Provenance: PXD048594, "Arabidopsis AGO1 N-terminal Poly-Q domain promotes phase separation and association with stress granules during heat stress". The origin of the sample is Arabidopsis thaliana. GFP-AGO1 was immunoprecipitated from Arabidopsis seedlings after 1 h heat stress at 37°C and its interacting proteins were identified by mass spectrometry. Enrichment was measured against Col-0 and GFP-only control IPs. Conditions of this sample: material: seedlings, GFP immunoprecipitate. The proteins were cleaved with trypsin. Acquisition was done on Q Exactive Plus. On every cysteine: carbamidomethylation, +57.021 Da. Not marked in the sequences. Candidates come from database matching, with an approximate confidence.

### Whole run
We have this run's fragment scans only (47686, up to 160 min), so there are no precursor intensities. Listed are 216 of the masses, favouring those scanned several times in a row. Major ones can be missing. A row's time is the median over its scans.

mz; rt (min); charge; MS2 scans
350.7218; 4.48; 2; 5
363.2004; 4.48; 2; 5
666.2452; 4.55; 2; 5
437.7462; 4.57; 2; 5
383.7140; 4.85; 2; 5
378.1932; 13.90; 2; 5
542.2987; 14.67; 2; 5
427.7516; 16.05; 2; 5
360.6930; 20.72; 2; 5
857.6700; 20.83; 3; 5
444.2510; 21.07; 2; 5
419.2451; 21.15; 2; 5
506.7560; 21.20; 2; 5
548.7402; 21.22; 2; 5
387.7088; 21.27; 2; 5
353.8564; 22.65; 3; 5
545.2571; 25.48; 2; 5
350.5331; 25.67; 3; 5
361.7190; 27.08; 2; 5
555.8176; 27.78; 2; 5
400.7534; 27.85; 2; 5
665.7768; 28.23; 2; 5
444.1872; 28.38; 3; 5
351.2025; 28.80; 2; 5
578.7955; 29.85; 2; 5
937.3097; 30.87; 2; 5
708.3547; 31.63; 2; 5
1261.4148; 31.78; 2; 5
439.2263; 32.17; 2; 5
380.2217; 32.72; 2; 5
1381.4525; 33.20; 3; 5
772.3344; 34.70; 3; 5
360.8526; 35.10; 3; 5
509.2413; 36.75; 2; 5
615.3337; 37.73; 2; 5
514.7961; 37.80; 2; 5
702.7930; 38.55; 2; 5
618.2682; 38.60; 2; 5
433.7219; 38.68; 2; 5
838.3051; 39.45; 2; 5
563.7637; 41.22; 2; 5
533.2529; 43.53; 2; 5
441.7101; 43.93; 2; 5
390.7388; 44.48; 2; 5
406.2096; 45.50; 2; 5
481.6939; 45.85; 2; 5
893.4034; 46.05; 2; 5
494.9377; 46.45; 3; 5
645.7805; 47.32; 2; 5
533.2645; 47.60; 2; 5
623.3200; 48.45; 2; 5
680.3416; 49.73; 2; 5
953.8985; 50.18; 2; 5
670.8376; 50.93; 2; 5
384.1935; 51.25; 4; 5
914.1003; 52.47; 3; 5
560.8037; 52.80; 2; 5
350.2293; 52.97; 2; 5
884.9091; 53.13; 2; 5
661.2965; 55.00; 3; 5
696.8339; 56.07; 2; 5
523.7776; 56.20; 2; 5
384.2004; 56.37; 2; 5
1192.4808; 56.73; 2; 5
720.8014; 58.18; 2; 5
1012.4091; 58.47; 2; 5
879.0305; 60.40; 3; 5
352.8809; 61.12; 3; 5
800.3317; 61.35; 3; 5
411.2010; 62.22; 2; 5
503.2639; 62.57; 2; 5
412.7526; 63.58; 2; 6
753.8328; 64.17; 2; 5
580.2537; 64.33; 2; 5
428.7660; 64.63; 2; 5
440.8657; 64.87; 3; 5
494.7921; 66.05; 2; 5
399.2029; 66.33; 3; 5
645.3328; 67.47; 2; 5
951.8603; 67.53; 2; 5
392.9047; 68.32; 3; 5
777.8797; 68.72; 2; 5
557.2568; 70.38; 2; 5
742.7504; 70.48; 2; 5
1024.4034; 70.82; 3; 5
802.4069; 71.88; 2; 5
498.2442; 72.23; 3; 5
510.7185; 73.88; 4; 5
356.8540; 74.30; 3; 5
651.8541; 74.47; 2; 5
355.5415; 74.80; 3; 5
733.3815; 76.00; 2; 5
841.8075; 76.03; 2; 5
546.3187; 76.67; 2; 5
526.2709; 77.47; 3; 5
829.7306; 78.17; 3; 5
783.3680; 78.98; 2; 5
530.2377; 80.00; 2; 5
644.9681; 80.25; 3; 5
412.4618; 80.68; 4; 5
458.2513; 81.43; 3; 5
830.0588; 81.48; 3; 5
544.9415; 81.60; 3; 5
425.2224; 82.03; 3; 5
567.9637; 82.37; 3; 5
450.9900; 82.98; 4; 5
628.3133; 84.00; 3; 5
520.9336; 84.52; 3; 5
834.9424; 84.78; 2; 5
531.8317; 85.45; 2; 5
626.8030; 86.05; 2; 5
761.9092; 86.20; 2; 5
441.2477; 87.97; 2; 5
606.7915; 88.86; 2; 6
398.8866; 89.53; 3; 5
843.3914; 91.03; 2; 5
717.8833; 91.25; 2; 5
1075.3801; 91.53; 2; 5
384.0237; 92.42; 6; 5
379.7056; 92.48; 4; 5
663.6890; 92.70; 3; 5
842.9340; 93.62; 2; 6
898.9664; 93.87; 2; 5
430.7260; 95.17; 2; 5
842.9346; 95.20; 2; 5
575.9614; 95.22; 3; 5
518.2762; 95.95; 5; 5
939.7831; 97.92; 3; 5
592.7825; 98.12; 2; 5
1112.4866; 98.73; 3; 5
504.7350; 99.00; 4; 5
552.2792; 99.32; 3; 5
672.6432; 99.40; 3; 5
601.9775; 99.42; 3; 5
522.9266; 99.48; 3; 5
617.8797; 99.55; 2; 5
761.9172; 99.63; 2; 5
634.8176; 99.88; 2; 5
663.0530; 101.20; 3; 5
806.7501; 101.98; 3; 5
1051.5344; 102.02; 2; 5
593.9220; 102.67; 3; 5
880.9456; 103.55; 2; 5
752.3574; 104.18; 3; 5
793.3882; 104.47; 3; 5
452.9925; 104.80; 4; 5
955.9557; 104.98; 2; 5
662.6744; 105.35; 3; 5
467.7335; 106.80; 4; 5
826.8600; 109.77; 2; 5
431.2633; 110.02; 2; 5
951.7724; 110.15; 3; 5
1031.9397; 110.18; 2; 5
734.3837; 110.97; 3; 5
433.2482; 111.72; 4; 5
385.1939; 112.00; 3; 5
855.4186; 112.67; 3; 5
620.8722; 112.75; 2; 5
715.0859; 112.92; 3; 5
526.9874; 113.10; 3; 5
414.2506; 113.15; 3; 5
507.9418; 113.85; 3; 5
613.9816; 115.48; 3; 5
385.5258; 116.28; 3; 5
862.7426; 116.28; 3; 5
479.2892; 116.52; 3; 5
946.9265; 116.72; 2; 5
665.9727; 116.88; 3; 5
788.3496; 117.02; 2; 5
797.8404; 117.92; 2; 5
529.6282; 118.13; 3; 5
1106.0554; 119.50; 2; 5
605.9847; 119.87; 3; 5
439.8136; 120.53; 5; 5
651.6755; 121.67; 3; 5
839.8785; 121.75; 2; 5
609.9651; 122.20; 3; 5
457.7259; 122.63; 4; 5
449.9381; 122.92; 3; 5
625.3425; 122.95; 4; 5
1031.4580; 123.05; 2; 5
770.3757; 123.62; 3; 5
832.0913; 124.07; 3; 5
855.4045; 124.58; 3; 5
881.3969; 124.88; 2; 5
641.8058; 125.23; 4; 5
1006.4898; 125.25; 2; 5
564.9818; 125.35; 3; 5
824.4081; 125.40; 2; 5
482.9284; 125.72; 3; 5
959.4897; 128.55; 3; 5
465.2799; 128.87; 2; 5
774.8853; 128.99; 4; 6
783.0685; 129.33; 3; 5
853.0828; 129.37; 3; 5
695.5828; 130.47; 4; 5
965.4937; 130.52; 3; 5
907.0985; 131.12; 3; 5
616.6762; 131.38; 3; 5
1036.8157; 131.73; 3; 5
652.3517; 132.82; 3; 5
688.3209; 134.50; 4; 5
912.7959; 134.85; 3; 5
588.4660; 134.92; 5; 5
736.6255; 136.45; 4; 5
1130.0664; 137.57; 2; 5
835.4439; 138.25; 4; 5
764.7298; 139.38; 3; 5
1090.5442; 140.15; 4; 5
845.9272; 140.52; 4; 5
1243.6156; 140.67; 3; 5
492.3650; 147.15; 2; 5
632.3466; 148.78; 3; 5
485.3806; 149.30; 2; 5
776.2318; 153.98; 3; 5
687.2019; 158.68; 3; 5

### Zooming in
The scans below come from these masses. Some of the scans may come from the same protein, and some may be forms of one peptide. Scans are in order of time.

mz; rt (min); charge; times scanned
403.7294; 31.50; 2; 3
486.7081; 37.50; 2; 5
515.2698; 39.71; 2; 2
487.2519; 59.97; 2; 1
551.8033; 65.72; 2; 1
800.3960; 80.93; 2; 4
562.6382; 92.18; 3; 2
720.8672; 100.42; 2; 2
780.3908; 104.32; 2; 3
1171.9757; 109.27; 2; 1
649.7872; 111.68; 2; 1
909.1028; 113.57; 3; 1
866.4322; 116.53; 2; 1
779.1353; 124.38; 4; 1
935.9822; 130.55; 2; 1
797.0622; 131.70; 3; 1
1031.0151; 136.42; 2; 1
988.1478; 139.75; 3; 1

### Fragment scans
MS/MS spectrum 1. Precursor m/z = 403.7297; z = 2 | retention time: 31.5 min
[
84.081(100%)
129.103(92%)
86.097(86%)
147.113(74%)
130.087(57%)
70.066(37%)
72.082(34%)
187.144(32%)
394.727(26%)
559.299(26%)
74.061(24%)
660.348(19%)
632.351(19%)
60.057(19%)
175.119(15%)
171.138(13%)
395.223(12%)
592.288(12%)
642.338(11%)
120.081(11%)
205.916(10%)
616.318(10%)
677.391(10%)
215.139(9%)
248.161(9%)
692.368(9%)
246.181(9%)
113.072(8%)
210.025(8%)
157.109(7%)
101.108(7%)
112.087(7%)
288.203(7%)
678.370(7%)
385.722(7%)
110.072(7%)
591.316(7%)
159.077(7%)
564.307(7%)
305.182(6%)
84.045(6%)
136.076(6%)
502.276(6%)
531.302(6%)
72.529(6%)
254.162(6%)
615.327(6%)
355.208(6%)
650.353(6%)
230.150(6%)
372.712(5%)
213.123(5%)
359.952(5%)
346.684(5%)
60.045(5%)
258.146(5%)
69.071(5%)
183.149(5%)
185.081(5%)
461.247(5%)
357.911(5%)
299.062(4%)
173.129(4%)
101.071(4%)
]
ID: RPTFGTK
Estimated confidence: 0.99
Protein: 1-aminocyclopropane-1-carboxylate oxidase 4 (ACO4, Q06588)
Peak labels:
70.066,Imm-P
74.061,Imm-T
84.081,Imm-K-NH3
101.108,Imm-K
112.087,Imm-R-NH3
120.081,Imm-F
129.103,y(1)-H2O
130.087,y(1)-NH3
147.113,y(1)
230.150,y(2)-H2O
248.161,y(2)
254.162,b(2)
305.182,y(3)
355.208,b(3)
394.727,precursor-H2O++
502.276,b(4)
531.302,a(5)
559.299,b(5)
632.351,a(6)
642.338,b(6)-H2O
650.353,y(6)
660.348,b(6)

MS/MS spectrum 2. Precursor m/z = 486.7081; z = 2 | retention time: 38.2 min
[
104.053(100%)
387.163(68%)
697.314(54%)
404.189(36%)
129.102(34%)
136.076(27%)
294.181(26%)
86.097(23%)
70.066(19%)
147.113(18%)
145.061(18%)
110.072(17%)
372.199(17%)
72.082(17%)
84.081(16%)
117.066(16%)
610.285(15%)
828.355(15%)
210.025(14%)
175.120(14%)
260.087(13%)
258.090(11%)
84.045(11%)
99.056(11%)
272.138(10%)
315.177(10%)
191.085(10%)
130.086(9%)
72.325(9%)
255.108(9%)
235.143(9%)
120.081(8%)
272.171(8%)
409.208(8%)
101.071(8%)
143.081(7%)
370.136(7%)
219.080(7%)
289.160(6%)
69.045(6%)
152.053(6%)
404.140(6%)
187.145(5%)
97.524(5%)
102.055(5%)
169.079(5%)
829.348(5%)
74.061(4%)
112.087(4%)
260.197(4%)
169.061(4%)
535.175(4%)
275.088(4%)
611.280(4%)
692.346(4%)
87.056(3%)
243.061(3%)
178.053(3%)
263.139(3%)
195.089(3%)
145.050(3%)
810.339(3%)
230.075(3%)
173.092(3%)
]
ID: GSMSSNDFK
Estimated confidence: 0.99
Protein: RRM domain-containing protein (AXX17_At5g38220, A0A178UM22)
Peak labels:
84.081,Imm-K-NH3
87.056,Imm-N
104.053,Imm-M
117.066,a(2)
120.081,Imm-F
129.102,y(1)-H2O
130.086,y(1)-NH3
145.061,b(2)
147.113,y(1)
258.090,b(3)-H2O
294.181,y(2)
404.140,int. SSND
409.208,y(3)
610.285,y(5)
697.314,y(6)
810.339,y(7)-H2O
828.355,y(7)

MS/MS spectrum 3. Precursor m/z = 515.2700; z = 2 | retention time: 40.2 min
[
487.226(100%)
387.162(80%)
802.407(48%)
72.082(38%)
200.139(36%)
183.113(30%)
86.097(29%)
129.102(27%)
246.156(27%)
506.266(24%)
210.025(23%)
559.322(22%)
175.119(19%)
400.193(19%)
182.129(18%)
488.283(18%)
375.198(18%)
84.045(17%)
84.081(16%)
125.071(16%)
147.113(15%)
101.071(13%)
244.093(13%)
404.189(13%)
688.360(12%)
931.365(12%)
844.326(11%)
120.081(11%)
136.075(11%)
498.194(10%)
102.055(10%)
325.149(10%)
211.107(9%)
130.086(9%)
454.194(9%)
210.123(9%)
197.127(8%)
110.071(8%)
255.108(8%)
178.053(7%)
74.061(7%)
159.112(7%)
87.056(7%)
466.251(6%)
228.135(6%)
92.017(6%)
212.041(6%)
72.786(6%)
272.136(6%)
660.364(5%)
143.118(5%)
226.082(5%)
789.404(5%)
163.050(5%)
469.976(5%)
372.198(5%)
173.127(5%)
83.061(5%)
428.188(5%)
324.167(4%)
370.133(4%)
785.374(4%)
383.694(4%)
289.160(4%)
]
ID: QVNEAIEAR
Estimated confidence: 0.99
Protein: ATP-dependent Clp protease proteolytic subunit 6, chloroplastic (CLPP6, Q9SAA2)
Peak labels:
72.082,Imm-V
84.045,Imm-E-H2O
86.097,Imm-L/I
87.056,Imm-N
101.071,a(1)
102.055,Imm-E
175.119,y(1)
200.139,a(2)
210.123,b(2)-H2O
211.107,b(2)-NH3
228.135,b(2)
246.156,y(2)
324.167,b(3)-H2O
325.149,b(3)-NH3
375.198,y(3)
454.194,b(4)-NH3
488.283,y(4)
506.266,precursor-H2O++
559.322,y(5)
688.360,y(6)
785.374,y(7)-NH3
802.407,y(7)

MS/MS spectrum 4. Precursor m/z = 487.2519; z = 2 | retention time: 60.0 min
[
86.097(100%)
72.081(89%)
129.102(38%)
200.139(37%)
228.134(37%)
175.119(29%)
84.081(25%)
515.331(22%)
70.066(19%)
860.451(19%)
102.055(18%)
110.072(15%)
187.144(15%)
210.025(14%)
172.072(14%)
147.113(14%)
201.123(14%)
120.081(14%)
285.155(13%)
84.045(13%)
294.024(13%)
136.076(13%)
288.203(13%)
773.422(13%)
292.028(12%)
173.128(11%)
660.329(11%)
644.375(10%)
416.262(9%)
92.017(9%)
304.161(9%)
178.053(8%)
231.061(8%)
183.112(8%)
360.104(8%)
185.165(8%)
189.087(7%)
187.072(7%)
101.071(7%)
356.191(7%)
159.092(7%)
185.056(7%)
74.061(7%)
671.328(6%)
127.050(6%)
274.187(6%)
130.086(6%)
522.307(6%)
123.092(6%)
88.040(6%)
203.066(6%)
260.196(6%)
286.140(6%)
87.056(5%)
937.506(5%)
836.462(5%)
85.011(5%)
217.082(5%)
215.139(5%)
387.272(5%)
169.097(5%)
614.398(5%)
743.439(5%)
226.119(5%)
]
ID: DDEVQIVR
Estimated confidence: 0.99
Protein: Large ribosomal subunit protein uL24z (RPL26A, P51414)
Peak labels:
72.081,Imm-V
84.045,Imm-E-H2O
86.097,Imm-L/I
88.040,a(1)
101.071,Imm-Q
102.055,Imm-E
175.119,y(1)
203.066,a(2)
231.061,b(2)
274.187,y(2)
360.104,b(3)
387.272,y(3)
515.331,y(4)
614.398,y(5)
743.439,y(6)

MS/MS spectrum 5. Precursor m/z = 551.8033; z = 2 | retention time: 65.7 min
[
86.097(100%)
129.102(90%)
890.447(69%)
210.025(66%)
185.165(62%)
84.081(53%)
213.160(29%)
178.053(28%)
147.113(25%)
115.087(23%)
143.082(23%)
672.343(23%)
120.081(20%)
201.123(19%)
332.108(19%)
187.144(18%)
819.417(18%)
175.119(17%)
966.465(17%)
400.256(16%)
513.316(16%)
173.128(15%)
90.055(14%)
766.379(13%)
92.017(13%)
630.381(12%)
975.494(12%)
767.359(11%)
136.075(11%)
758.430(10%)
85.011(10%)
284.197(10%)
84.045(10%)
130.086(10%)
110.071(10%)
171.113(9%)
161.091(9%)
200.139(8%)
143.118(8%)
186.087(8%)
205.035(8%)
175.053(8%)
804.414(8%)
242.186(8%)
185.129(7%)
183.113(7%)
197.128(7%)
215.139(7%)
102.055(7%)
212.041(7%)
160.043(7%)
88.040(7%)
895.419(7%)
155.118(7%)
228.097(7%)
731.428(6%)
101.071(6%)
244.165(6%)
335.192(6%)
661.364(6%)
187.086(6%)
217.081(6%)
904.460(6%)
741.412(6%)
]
ID: VIAFSQQGPR
Estimated confidence: 0.90
Protein: AT-hook motif nuclear-localized protein 9 (AHL9, O80834)
Peak labels:
84.045,Imm-Q-NH3
86.097,Imm-L/I
101.071,Imm-Q
120.081,Imm-F
175.119,y(1)
185.165,a(2)
213.160,b(2)
284.197,b(3)
672.343,y(6)
819.417,y(7)
890.447,y(8)

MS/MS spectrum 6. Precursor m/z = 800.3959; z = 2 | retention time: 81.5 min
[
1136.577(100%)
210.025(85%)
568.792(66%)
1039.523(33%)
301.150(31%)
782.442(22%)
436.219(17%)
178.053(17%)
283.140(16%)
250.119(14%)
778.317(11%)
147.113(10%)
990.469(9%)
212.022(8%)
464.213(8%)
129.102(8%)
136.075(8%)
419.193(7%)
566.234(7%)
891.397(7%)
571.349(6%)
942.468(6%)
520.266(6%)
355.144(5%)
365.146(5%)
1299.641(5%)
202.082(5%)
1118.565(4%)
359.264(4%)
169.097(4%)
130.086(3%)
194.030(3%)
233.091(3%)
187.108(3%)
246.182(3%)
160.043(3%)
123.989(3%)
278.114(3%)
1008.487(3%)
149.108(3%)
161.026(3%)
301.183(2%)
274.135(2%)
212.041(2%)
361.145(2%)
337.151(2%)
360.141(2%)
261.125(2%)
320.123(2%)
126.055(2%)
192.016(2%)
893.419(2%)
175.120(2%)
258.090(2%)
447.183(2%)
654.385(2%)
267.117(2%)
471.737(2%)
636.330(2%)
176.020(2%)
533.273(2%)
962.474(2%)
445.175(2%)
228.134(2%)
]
ID: VSNYPPCPNPDLVK
Estimated confidence: 0.99
Protein: 1-aminocyclopropane-1-carboxylate oxidase 4 (ACO4, Q06588)
Peak labels:
129.102,y(1)-H2O
130.086,y(1)-NH3
136.075,Imm-Y
147.113,y(1)
169.097,b(2)-H2O
187.108,b(2)
202.082,int. SN
246.182,y(2)
250.119,int. NY-CO
258.090,int. PC
261.125,int. YP
278.114,int. NY
283.140,b(3)-H2O
301.150,b(3)
355.144,int. PPC
359.264,y(3)
365.146,int. SNY
436.219,a(4)
447.183,b(4)-NH3
464.213,b(4)
471.737,y(8)++
520.266,y(9)++
568.792,y(10)++
571.349,y(5)
782.442,y(7)
942.468,y(8)
1039.523,y(9)
1118.565,y(10)-H2O
1136.577,y(10)
1299.641,y(11)

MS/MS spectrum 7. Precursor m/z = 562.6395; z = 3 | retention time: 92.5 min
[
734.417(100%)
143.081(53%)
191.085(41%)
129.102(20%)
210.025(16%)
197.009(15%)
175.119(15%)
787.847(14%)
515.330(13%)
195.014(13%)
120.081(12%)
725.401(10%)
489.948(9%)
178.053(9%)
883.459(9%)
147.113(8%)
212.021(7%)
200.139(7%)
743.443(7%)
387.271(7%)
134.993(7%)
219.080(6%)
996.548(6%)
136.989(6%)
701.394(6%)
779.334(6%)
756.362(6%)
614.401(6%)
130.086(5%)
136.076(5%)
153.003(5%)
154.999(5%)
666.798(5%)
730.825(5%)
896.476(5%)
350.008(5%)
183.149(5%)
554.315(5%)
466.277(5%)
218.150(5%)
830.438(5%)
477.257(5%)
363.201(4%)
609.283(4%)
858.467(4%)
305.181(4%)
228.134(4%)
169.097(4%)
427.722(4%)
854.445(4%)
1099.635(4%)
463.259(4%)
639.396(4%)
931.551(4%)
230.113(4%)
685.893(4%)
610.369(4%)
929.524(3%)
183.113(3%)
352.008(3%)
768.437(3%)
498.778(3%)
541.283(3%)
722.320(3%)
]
Relative to scan 4, this peptide measures about 712.41 Da heavier. The peaks in common include scan 4's y(1), y(3), y(4), y(5) and y(6).
ID: SMPIRKDDEVQIVR
Estimated confidence: 0.99
Protein: Large ribosomal subunit protein uL24z (RPL26A, P51414)
Peak labels:
175.119,y(1)
191.085,a(2)
219.080,b(2)
387.271,y(3)
489.948,y(12)+++
515.330,y(4)
610.369,int. PIRKD
614.401,y(5)
685.893,y(11)++
734.417,y(12)++
743.443,y(6)
858.467,y(7)

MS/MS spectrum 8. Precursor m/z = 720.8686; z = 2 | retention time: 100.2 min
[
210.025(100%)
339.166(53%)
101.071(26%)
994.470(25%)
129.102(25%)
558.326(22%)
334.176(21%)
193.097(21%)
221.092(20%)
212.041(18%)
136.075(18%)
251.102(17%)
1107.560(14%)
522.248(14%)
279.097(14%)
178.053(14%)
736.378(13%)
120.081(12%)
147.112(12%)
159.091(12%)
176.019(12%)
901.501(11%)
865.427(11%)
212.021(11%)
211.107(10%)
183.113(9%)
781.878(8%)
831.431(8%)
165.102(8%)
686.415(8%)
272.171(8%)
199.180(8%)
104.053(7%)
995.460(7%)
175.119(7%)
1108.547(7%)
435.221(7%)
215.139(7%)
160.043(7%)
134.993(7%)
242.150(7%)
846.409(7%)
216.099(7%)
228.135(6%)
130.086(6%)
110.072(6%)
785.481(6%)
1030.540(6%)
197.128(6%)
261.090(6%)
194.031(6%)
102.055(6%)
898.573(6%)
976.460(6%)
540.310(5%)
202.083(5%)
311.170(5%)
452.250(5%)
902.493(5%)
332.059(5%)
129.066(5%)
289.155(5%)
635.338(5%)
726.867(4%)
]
ID: GYLLEETLSSNSK
Estimated confidence: 0.45
Competing matches: GYLIEETLSSNSK - 0.45
Mass alone cannot separate the I and L versions.
Protein: Indole glucosinolate O-methyltransferase 4 (IGMT4, Q9LPU8)
Peak labels (top candidate):
102.055,Imm-E
129.102,y(1)-H2O
130.086,y(1)-NH3
136.075,Imm-Y
147.112,y(1)
193.097,a(2)
221.092,b(2)
334.176,b(3)
435.221,y(4)
522.248,y(5)
635.338,y(6)
736.378,y(7)
865.427,y(8)
976.460,y(9)-H2O
994.470,y(9)
1107.560,y(10)

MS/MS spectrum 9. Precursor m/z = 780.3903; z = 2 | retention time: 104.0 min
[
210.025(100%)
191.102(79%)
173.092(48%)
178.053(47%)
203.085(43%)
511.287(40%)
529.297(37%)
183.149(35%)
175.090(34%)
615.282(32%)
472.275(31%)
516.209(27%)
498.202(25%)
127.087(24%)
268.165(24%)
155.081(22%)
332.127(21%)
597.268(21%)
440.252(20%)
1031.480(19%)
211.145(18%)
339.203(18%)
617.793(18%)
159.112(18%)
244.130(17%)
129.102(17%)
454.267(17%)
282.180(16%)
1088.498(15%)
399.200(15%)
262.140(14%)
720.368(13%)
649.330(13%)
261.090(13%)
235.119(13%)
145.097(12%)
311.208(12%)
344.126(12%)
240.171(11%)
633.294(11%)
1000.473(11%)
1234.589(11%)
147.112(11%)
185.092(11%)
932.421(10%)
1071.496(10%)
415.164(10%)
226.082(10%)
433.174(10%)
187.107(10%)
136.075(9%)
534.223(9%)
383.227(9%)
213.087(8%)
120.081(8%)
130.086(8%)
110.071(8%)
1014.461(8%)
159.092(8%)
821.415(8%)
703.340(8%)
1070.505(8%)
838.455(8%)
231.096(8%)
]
ID: AMETTVANNVGPLATA
Estimated confidence: 0.99
Protein: 1-aminocyclopropane-1-carboxylate oxidase 4 (ACO4, Q06588)
Peak labels:
127.087,int. GP-CO
155.081,int. GP
173.092,y(2)-H2O
175.090,a(2)
183.149,int. PL-CO
191.102,y(2)
203.085,b(2)
211.145,int. PL
213.087,int. ET-H2O
231.096,int. ET
244.130,y(3)-H2O
261.090,int. ME
262.140,y(3)
268.165,int. GPL
282.180,int. PLA
332.127,b(3)
339.203,int. GPLA
383.227,int. PLAT
399.200,int. VANN
415.164,b(4)-H2O
433.174,b(4)
454.267,y(5)-H2O
472.275,y(5)
511.287,y(6)-H2O
516.209,b(5)-H2O
529.297,y(6)
534.223,b(5)
615.282,b(6)-H2O
633.294,b(6)
932.421,b(9)
1014.461,b(10)-NH3
1031.480,b(10)
1088.498,b(11)

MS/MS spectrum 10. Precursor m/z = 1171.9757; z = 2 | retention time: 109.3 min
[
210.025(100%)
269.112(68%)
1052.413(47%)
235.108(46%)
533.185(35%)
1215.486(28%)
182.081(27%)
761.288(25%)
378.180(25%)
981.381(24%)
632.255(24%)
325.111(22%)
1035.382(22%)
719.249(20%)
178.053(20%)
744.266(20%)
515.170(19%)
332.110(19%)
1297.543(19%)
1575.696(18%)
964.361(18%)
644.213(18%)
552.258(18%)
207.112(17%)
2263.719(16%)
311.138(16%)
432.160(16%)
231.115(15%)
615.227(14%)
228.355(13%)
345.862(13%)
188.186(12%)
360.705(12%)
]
ID: AYVDSNSDEAYVESNSDEVSY
Estimated confidence: 0.90
Protein: Nucleusenvelope protein (At2g43630, Q8VYY8)
Peak labels:
182.081,y(1)
207.112,a(2)
235.108,b(2)
269.112,y(2)
332.110,int. SDE
964.361,b(9)-NH3
981.381,b(9)
1035.382,b(10)-NH3
1052.413,b(10)
1215.486,b(11)

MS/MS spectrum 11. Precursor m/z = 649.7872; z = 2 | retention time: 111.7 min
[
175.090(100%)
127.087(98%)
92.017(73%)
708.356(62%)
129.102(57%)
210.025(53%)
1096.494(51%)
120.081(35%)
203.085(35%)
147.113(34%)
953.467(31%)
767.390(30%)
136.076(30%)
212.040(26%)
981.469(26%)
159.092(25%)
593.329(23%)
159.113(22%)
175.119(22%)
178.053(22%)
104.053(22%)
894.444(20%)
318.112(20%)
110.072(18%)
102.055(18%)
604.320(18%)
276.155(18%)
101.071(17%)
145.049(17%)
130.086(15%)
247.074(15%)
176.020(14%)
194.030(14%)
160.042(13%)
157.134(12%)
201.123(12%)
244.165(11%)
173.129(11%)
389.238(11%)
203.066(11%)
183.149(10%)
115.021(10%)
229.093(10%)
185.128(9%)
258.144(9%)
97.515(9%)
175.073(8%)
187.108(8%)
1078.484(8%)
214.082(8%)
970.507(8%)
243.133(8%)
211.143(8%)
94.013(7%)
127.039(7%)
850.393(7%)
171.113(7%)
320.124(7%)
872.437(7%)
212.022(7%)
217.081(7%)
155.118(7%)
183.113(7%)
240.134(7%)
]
ID: AMDSWN[+0.9840]GFLEK
Estimated confidence: 0.99
Protein: Nucleusenvelope protein (At2g43630, Q8VYY8)
Peak labels:
102.055,Imm-E
104.053,Imm-M
120.081,Imm-F
129.102,y(1)-H2O
130.086,y(1)-NH3
147.113,y(1)
159.092,Imm-W
175.090,a(2)
203.085,b(2)
258.144,y(2)-H2O
276.155,y(2)
318.112,b(3)
320.124,int. N[+0.9840]GF
389.238,y(3)
593.329,y(5)
708.356,y(6)
981.469,y(8)
1078.484,y(9)-H2O
1096.494,y(9)

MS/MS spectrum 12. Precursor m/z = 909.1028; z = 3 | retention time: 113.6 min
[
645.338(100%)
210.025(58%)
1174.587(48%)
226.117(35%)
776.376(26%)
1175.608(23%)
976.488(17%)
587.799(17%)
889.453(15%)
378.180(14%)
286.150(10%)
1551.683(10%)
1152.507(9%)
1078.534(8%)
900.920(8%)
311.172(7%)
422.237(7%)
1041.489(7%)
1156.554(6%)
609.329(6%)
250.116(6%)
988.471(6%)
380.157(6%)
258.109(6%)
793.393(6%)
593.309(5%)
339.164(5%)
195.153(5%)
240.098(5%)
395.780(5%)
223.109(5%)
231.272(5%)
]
ID: GNPQPVNAAGVESGSDAPTSLMPGLCAK
Estimated confidence: 0.90
Protein: Expressed protein (At2g44640, O80503)
Peak labels:
226.117,int. PQ
311.172,int. PVN
378.180,y(3)
380.157,b(4)-NH3
422.237,int. PQPV
587.799,y(11)++
593.309,b(6)
645.338,y(6)
776.376,y(7)
889.453,y(8)
976.488,y(9)
988.471,b(11)-NH3
1156.554,y(24)-NH3++
1174.587,y(11)
1551.683,b(17)

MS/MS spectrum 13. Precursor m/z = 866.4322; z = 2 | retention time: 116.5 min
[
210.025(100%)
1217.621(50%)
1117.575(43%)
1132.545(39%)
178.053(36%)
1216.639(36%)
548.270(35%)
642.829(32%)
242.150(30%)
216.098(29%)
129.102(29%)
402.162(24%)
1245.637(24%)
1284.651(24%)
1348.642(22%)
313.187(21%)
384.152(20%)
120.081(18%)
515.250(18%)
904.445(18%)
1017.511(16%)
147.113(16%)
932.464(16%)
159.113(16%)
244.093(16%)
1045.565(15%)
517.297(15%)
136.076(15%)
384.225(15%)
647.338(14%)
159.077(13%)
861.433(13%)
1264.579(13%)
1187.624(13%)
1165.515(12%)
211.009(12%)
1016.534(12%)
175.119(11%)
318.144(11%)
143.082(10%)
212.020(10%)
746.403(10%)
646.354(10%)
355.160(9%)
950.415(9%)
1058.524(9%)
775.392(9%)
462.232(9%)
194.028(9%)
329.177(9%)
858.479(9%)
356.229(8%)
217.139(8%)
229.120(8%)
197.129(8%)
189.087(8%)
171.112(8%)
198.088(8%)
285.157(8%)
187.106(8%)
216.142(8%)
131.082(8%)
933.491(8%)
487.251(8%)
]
ID: AAVAAMGDLADVVGENTK
Estimated confidence: 0.99
Protein: Importin N-terminal domain-containing protein (AXX17_At3g08530, A0A178VBV4)
Peak labels:
129.102,y(1)-H2O
143.082,b(2)
147.113,y(1)
242.150,b(3)
313.187,b(4)
356.229,a(5)
384.225,b(5)
402.162,int. GENT
548.270,y(5)
647.338,y(6)
746.403,y(7)
861.433,y(8)
932.464,y(9)
1045.565,y(10)
1348.642,y(13)

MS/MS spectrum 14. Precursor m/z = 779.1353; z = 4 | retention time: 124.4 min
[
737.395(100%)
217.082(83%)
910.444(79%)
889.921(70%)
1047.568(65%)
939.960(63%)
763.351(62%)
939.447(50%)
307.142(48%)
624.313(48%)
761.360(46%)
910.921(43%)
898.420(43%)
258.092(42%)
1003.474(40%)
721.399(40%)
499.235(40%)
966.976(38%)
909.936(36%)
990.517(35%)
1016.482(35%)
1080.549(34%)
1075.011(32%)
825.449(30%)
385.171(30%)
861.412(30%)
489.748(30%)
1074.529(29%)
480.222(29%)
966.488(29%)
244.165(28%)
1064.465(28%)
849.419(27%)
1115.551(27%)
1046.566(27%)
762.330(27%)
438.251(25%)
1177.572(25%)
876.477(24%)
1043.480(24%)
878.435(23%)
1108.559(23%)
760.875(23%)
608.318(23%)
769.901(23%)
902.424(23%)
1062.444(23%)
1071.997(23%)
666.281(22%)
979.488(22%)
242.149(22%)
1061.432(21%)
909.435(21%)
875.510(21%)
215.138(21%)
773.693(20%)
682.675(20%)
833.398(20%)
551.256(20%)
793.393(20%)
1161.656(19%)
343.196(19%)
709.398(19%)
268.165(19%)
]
ID: unidentified

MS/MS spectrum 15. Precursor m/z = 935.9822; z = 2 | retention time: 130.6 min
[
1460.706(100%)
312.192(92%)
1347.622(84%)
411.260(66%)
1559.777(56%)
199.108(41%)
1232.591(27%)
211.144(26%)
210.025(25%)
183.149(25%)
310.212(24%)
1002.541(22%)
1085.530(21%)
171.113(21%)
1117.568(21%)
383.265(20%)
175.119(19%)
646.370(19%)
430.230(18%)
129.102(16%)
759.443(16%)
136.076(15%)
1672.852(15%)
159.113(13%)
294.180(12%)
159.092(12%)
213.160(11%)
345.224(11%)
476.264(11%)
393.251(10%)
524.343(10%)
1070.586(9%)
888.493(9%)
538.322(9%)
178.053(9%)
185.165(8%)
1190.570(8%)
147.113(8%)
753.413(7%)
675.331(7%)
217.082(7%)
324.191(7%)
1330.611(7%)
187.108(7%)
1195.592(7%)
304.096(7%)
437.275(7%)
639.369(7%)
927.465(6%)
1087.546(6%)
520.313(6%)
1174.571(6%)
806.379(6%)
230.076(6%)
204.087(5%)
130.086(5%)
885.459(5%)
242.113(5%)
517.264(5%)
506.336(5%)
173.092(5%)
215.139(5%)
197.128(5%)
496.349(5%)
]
ID: TPIVIDDDNELGLMAVR
Estimated confidence: 0.99
Protein: Indole glucosinolate O-methyltransferase 4 (IGMT4, Q9LPU8)
Peak labels:
171.113,a(2)
175.119,y(1)
183.149,int. PI-CO
185.165,int. IV-CO
199.108,b(2)
211.144,int. PI
213.160,int. IV
230.076,int. DN
294.180,b(3)-H2O
310.212,int. PIV
312.192,b(3)
345.224,y(3)
383.265,a(4)
393.251,b(4)-H2O
411.260,b(4)
476.264,y(4)
496.349,a(5)
506.336,b(5)-H2O
524.343,b(5)
538.322,int. PIVID
639.369,b(6)
646.370,y(6)
885.459,y(16)++
888.493,y(8)
927.465,precursor-NH3++
1002.541,y(9)
1117.568,y(10)
1232.591,y(11)
1347.622,y(12)
1460.706,y(13)
1559.777,y(14)
1672.852,y(15)

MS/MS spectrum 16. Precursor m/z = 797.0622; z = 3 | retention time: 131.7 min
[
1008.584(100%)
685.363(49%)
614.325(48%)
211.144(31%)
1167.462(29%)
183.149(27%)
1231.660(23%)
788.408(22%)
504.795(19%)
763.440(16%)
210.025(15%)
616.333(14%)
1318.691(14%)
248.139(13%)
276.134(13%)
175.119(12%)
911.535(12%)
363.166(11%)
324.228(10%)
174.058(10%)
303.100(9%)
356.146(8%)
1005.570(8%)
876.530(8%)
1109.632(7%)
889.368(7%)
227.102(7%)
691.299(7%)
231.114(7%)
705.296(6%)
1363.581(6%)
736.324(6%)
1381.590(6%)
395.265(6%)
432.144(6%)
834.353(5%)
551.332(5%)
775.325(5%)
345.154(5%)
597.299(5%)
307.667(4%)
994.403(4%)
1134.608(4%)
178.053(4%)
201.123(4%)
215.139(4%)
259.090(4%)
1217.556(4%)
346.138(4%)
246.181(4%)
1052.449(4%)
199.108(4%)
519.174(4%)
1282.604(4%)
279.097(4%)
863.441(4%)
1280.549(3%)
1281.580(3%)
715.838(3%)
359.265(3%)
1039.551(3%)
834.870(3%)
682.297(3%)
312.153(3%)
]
ID: [+42.0106]-MEESKQNYDLTPLIAPNLDR
Estimated confidence: 0.99
Protein: Eukaryotic translation initiation factor 3 subunit E (TIF3E1, Q9C5Z3)
Peak labels:
174.058,b(1)
175.119,y(1)
183.149,int. PL-CO
199.108,int. TP
211.144,int. PL
215.139,int. LT
259.090,int. EE
279.097,int. YD
303.100,b(2)
307.667,y(5)++
324.228,int. PLI
395.265,int. PLIA
432.144,b(3)
504.795,y(9)++
519.174,b(4)
597.299,y(5)-NH3
614.325,y(5)
682.297,b(11)-H2O++
685.363,y(6)
691.299,b(11)++
775.325,b(6)
863.441,y(15)-NH3++
889.368,b(7)
911.535,y(8)
1008.584,y(9)
1109.632,y(10)
1167.462,b(9)
1280.549,b(10)
1363.581,b(11)-H2O
1381.590,b(11)
Likely co-fragmented peptide: QFSPEEISSMVLVK/2 at m/z 797.41, with y(2) 246.181, b(2) 276.134, y(3) 359.265, b(3) 363.166, y(7) 763.440, y(9) 1005.570, y(10) 1134.608, y(11) 1231.660, y(12) 1318.691

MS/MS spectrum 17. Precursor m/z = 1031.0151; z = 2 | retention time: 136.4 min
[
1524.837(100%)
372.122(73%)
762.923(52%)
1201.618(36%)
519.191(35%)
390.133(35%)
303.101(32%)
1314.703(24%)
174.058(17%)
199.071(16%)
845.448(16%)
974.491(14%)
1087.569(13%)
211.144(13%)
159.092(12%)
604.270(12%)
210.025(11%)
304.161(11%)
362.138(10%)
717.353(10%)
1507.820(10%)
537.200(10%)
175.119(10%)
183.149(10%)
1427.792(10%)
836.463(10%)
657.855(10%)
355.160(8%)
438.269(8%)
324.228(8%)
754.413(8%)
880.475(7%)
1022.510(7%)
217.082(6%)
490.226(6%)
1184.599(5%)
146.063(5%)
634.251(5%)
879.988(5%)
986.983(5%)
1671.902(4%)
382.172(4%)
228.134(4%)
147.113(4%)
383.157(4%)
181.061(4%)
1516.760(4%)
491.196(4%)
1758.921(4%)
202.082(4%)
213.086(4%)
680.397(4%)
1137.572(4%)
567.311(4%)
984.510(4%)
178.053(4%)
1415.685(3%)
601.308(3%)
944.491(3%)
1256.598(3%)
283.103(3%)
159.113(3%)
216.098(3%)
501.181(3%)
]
ID: [+42.0106]-MESFPIINLEKLNGEER
Estimated confidence: 0.99
Protein: 1-aminocyclopropane-1-carboxylate oxidase 4 (ACO4, Q06588)
Peak labels:
146.063,a(1)
174.058,b(1)
175.119,y(1)
183.149,int. PI-CO
199.071,int. ES-H2O
211.144,int. PI
217.082,int. ES
228.134,int. IN
303.101,b(2)
304.161,y(2)
324.228,int. PII
362.138,a(3)
372.122,b(3)-H2O
390.133,b(3)
438.269,int. PIIN
490.226,y(4)
519.191,b(4)-H2O
537.200,b(4)
601.308,y(10)++
604.270,y(5)
634.251,b(5)
657.855,y(11)++
680.397,int. PIINLE
717.353,y(6)
754.413,y(13)-NH3++
762.923,y(13)++
836.463,y(14)++
845.448,y(7)
944.491,y(16)++
974.491,y(8)
1022.510,precursor-NH3++
1184.599,y(10)-NH3
1201.618,y(10)
1314.703,y(11)
1427.792,y(12)
1507.820,y(13)-NH3
1524.837,y(13)
1671.902,y(14)

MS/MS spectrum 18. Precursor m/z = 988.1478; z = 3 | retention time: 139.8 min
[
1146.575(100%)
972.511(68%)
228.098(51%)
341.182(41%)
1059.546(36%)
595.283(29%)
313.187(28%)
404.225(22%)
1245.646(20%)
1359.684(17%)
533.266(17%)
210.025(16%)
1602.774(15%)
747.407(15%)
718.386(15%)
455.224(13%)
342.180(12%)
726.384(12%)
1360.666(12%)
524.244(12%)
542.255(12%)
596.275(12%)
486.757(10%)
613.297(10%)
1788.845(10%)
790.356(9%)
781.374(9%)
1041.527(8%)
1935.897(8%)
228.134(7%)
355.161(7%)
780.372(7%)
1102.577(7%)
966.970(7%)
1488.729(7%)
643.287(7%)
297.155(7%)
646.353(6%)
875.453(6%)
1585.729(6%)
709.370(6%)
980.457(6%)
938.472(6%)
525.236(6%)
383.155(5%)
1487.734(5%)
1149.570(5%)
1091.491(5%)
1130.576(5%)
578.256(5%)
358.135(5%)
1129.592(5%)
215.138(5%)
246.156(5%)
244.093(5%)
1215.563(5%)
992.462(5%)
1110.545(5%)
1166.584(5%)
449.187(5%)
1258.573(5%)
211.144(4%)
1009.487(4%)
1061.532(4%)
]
ID: [+42.0106]-ANLNSAIDSVFWDQNVSSPQTLEGTAR
Estimated confidence: 0.99
Protein: Expressed protein (At2g44640, O80503)
Peak labels:
215.138,int. TL
228.098,b(2)
228.134,int. NL
244.093,int. DQ
246.156,y(2)
313.187,a(3)
341.182,b(3)
342.180,int. NLN
358.135,int. DQN
404.225,y(4)
455.224,b(4)
486.757,y(9)++
524.244,b(5)-H2O
525.236,b(5)-NH3
533.266,y(5)
542.255,b(5)
595.283,b(6)-H2O
596.275,b(6)-NH3
613.297,b(6)
646.353,y(6)
726.384,b(7)
747.407,y(7)
875.453,y(8)
972.511,y(9)
1009.487,b(10)-H2O
1041.527,y(10)-H2O
1059.546,y(10)
1061.532,y(19)++
1146.575,y(11)
1245.646,y(12)
1359.684,y(13)
1360.666,b(12)
1487.734,y(14)
1488.729,y(14) isotope
1585.729,b(14)-H2O
1602.774,y(15)
1788.845,y(16)
1935.897,y(17)

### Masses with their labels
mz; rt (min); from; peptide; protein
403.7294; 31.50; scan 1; RPTFGTK; ACO4
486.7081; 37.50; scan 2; GSMSSNDFK; RRM domain-containing protein (A0A178UM22)
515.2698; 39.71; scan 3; QVNEAIEAR; CLPP6
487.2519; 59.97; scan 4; DDEVQIVR; RPL26A
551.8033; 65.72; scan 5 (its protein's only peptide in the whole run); VIAFSQQGPR; AHL9 (rests on one peptide)
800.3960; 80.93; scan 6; VSNYPPCPNPDLVK; ACO4
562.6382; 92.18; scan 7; SMPIRKDDEVQIVR; RPL26A
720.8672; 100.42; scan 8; GYLLEETLSSNSK (I or L uncertain); IGMT4
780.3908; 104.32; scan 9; AMETTVANNVGPLATA; ACO4
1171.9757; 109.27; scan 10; AYVDSNSDEAYVESNSDEVSY; Nucleusenvelope protein (Q8VYY8)
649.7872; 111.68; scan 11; AMDSWN[+0.9840]GFLEK; Nucleusenvelope protein (Q8VYY8)
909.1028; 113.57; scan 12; GNPQPVNAAGVESGSDAPTSLMPGLCAK; Expressed protein (O80503)
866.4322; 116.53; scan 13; AAVAAMGDLADVVGENTK; Importin N-terminal domain-containing protein (A0A178VBV4)
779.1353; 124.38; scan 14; unassigned; -
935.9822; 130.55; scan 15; TPIVIDDDNELGLMAVR; IGMT4
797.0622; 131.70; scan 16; [+42.0106]-MEESKQNYDLTPLIAPNLDR; TIF3E1
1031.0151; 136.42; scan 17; [+42.0106]-MESFPIINLEKLNGEER; ACO4
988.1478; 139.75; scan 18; [+42.0106]-ANLNSAIDSVFWDQNVSSPQTLEGTAR; Expressed protein (O80503)

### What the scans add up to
- Scans 1, 6, 9 and 17: 4 peptides of 1-aminocyclopropane-1-carboxylate oxidase 4 (ACO4, Q06588). These scans cover residues 1-17, 152-172 and 308-323 of its 323 residues.
- Scans 4 and 7: 2 peptides of Large ribosomal subunit protein uL24z (RPL26A, P51414). These scans cover residues 46-59 of its 146 residues.
- Scans 8 and 15: 2 peptides of Indole glucosinolate O-methyltransferase 4 (IGMT4, Q9LPU8). These scans cover residues 2-31 of its 373 residues.
- Scans 10 and 11: 2 peptides of Nucleusenvelope protein (At2g43630, Q8VYY8). These scans cover residues 209-219 and 254-274 of its 274 residues.
- Scans 12 and 18: 2 peptides of Expressed protein (At2g44640, O80503). These scans cover residues 2-28 and 228-255 of its 451 residues.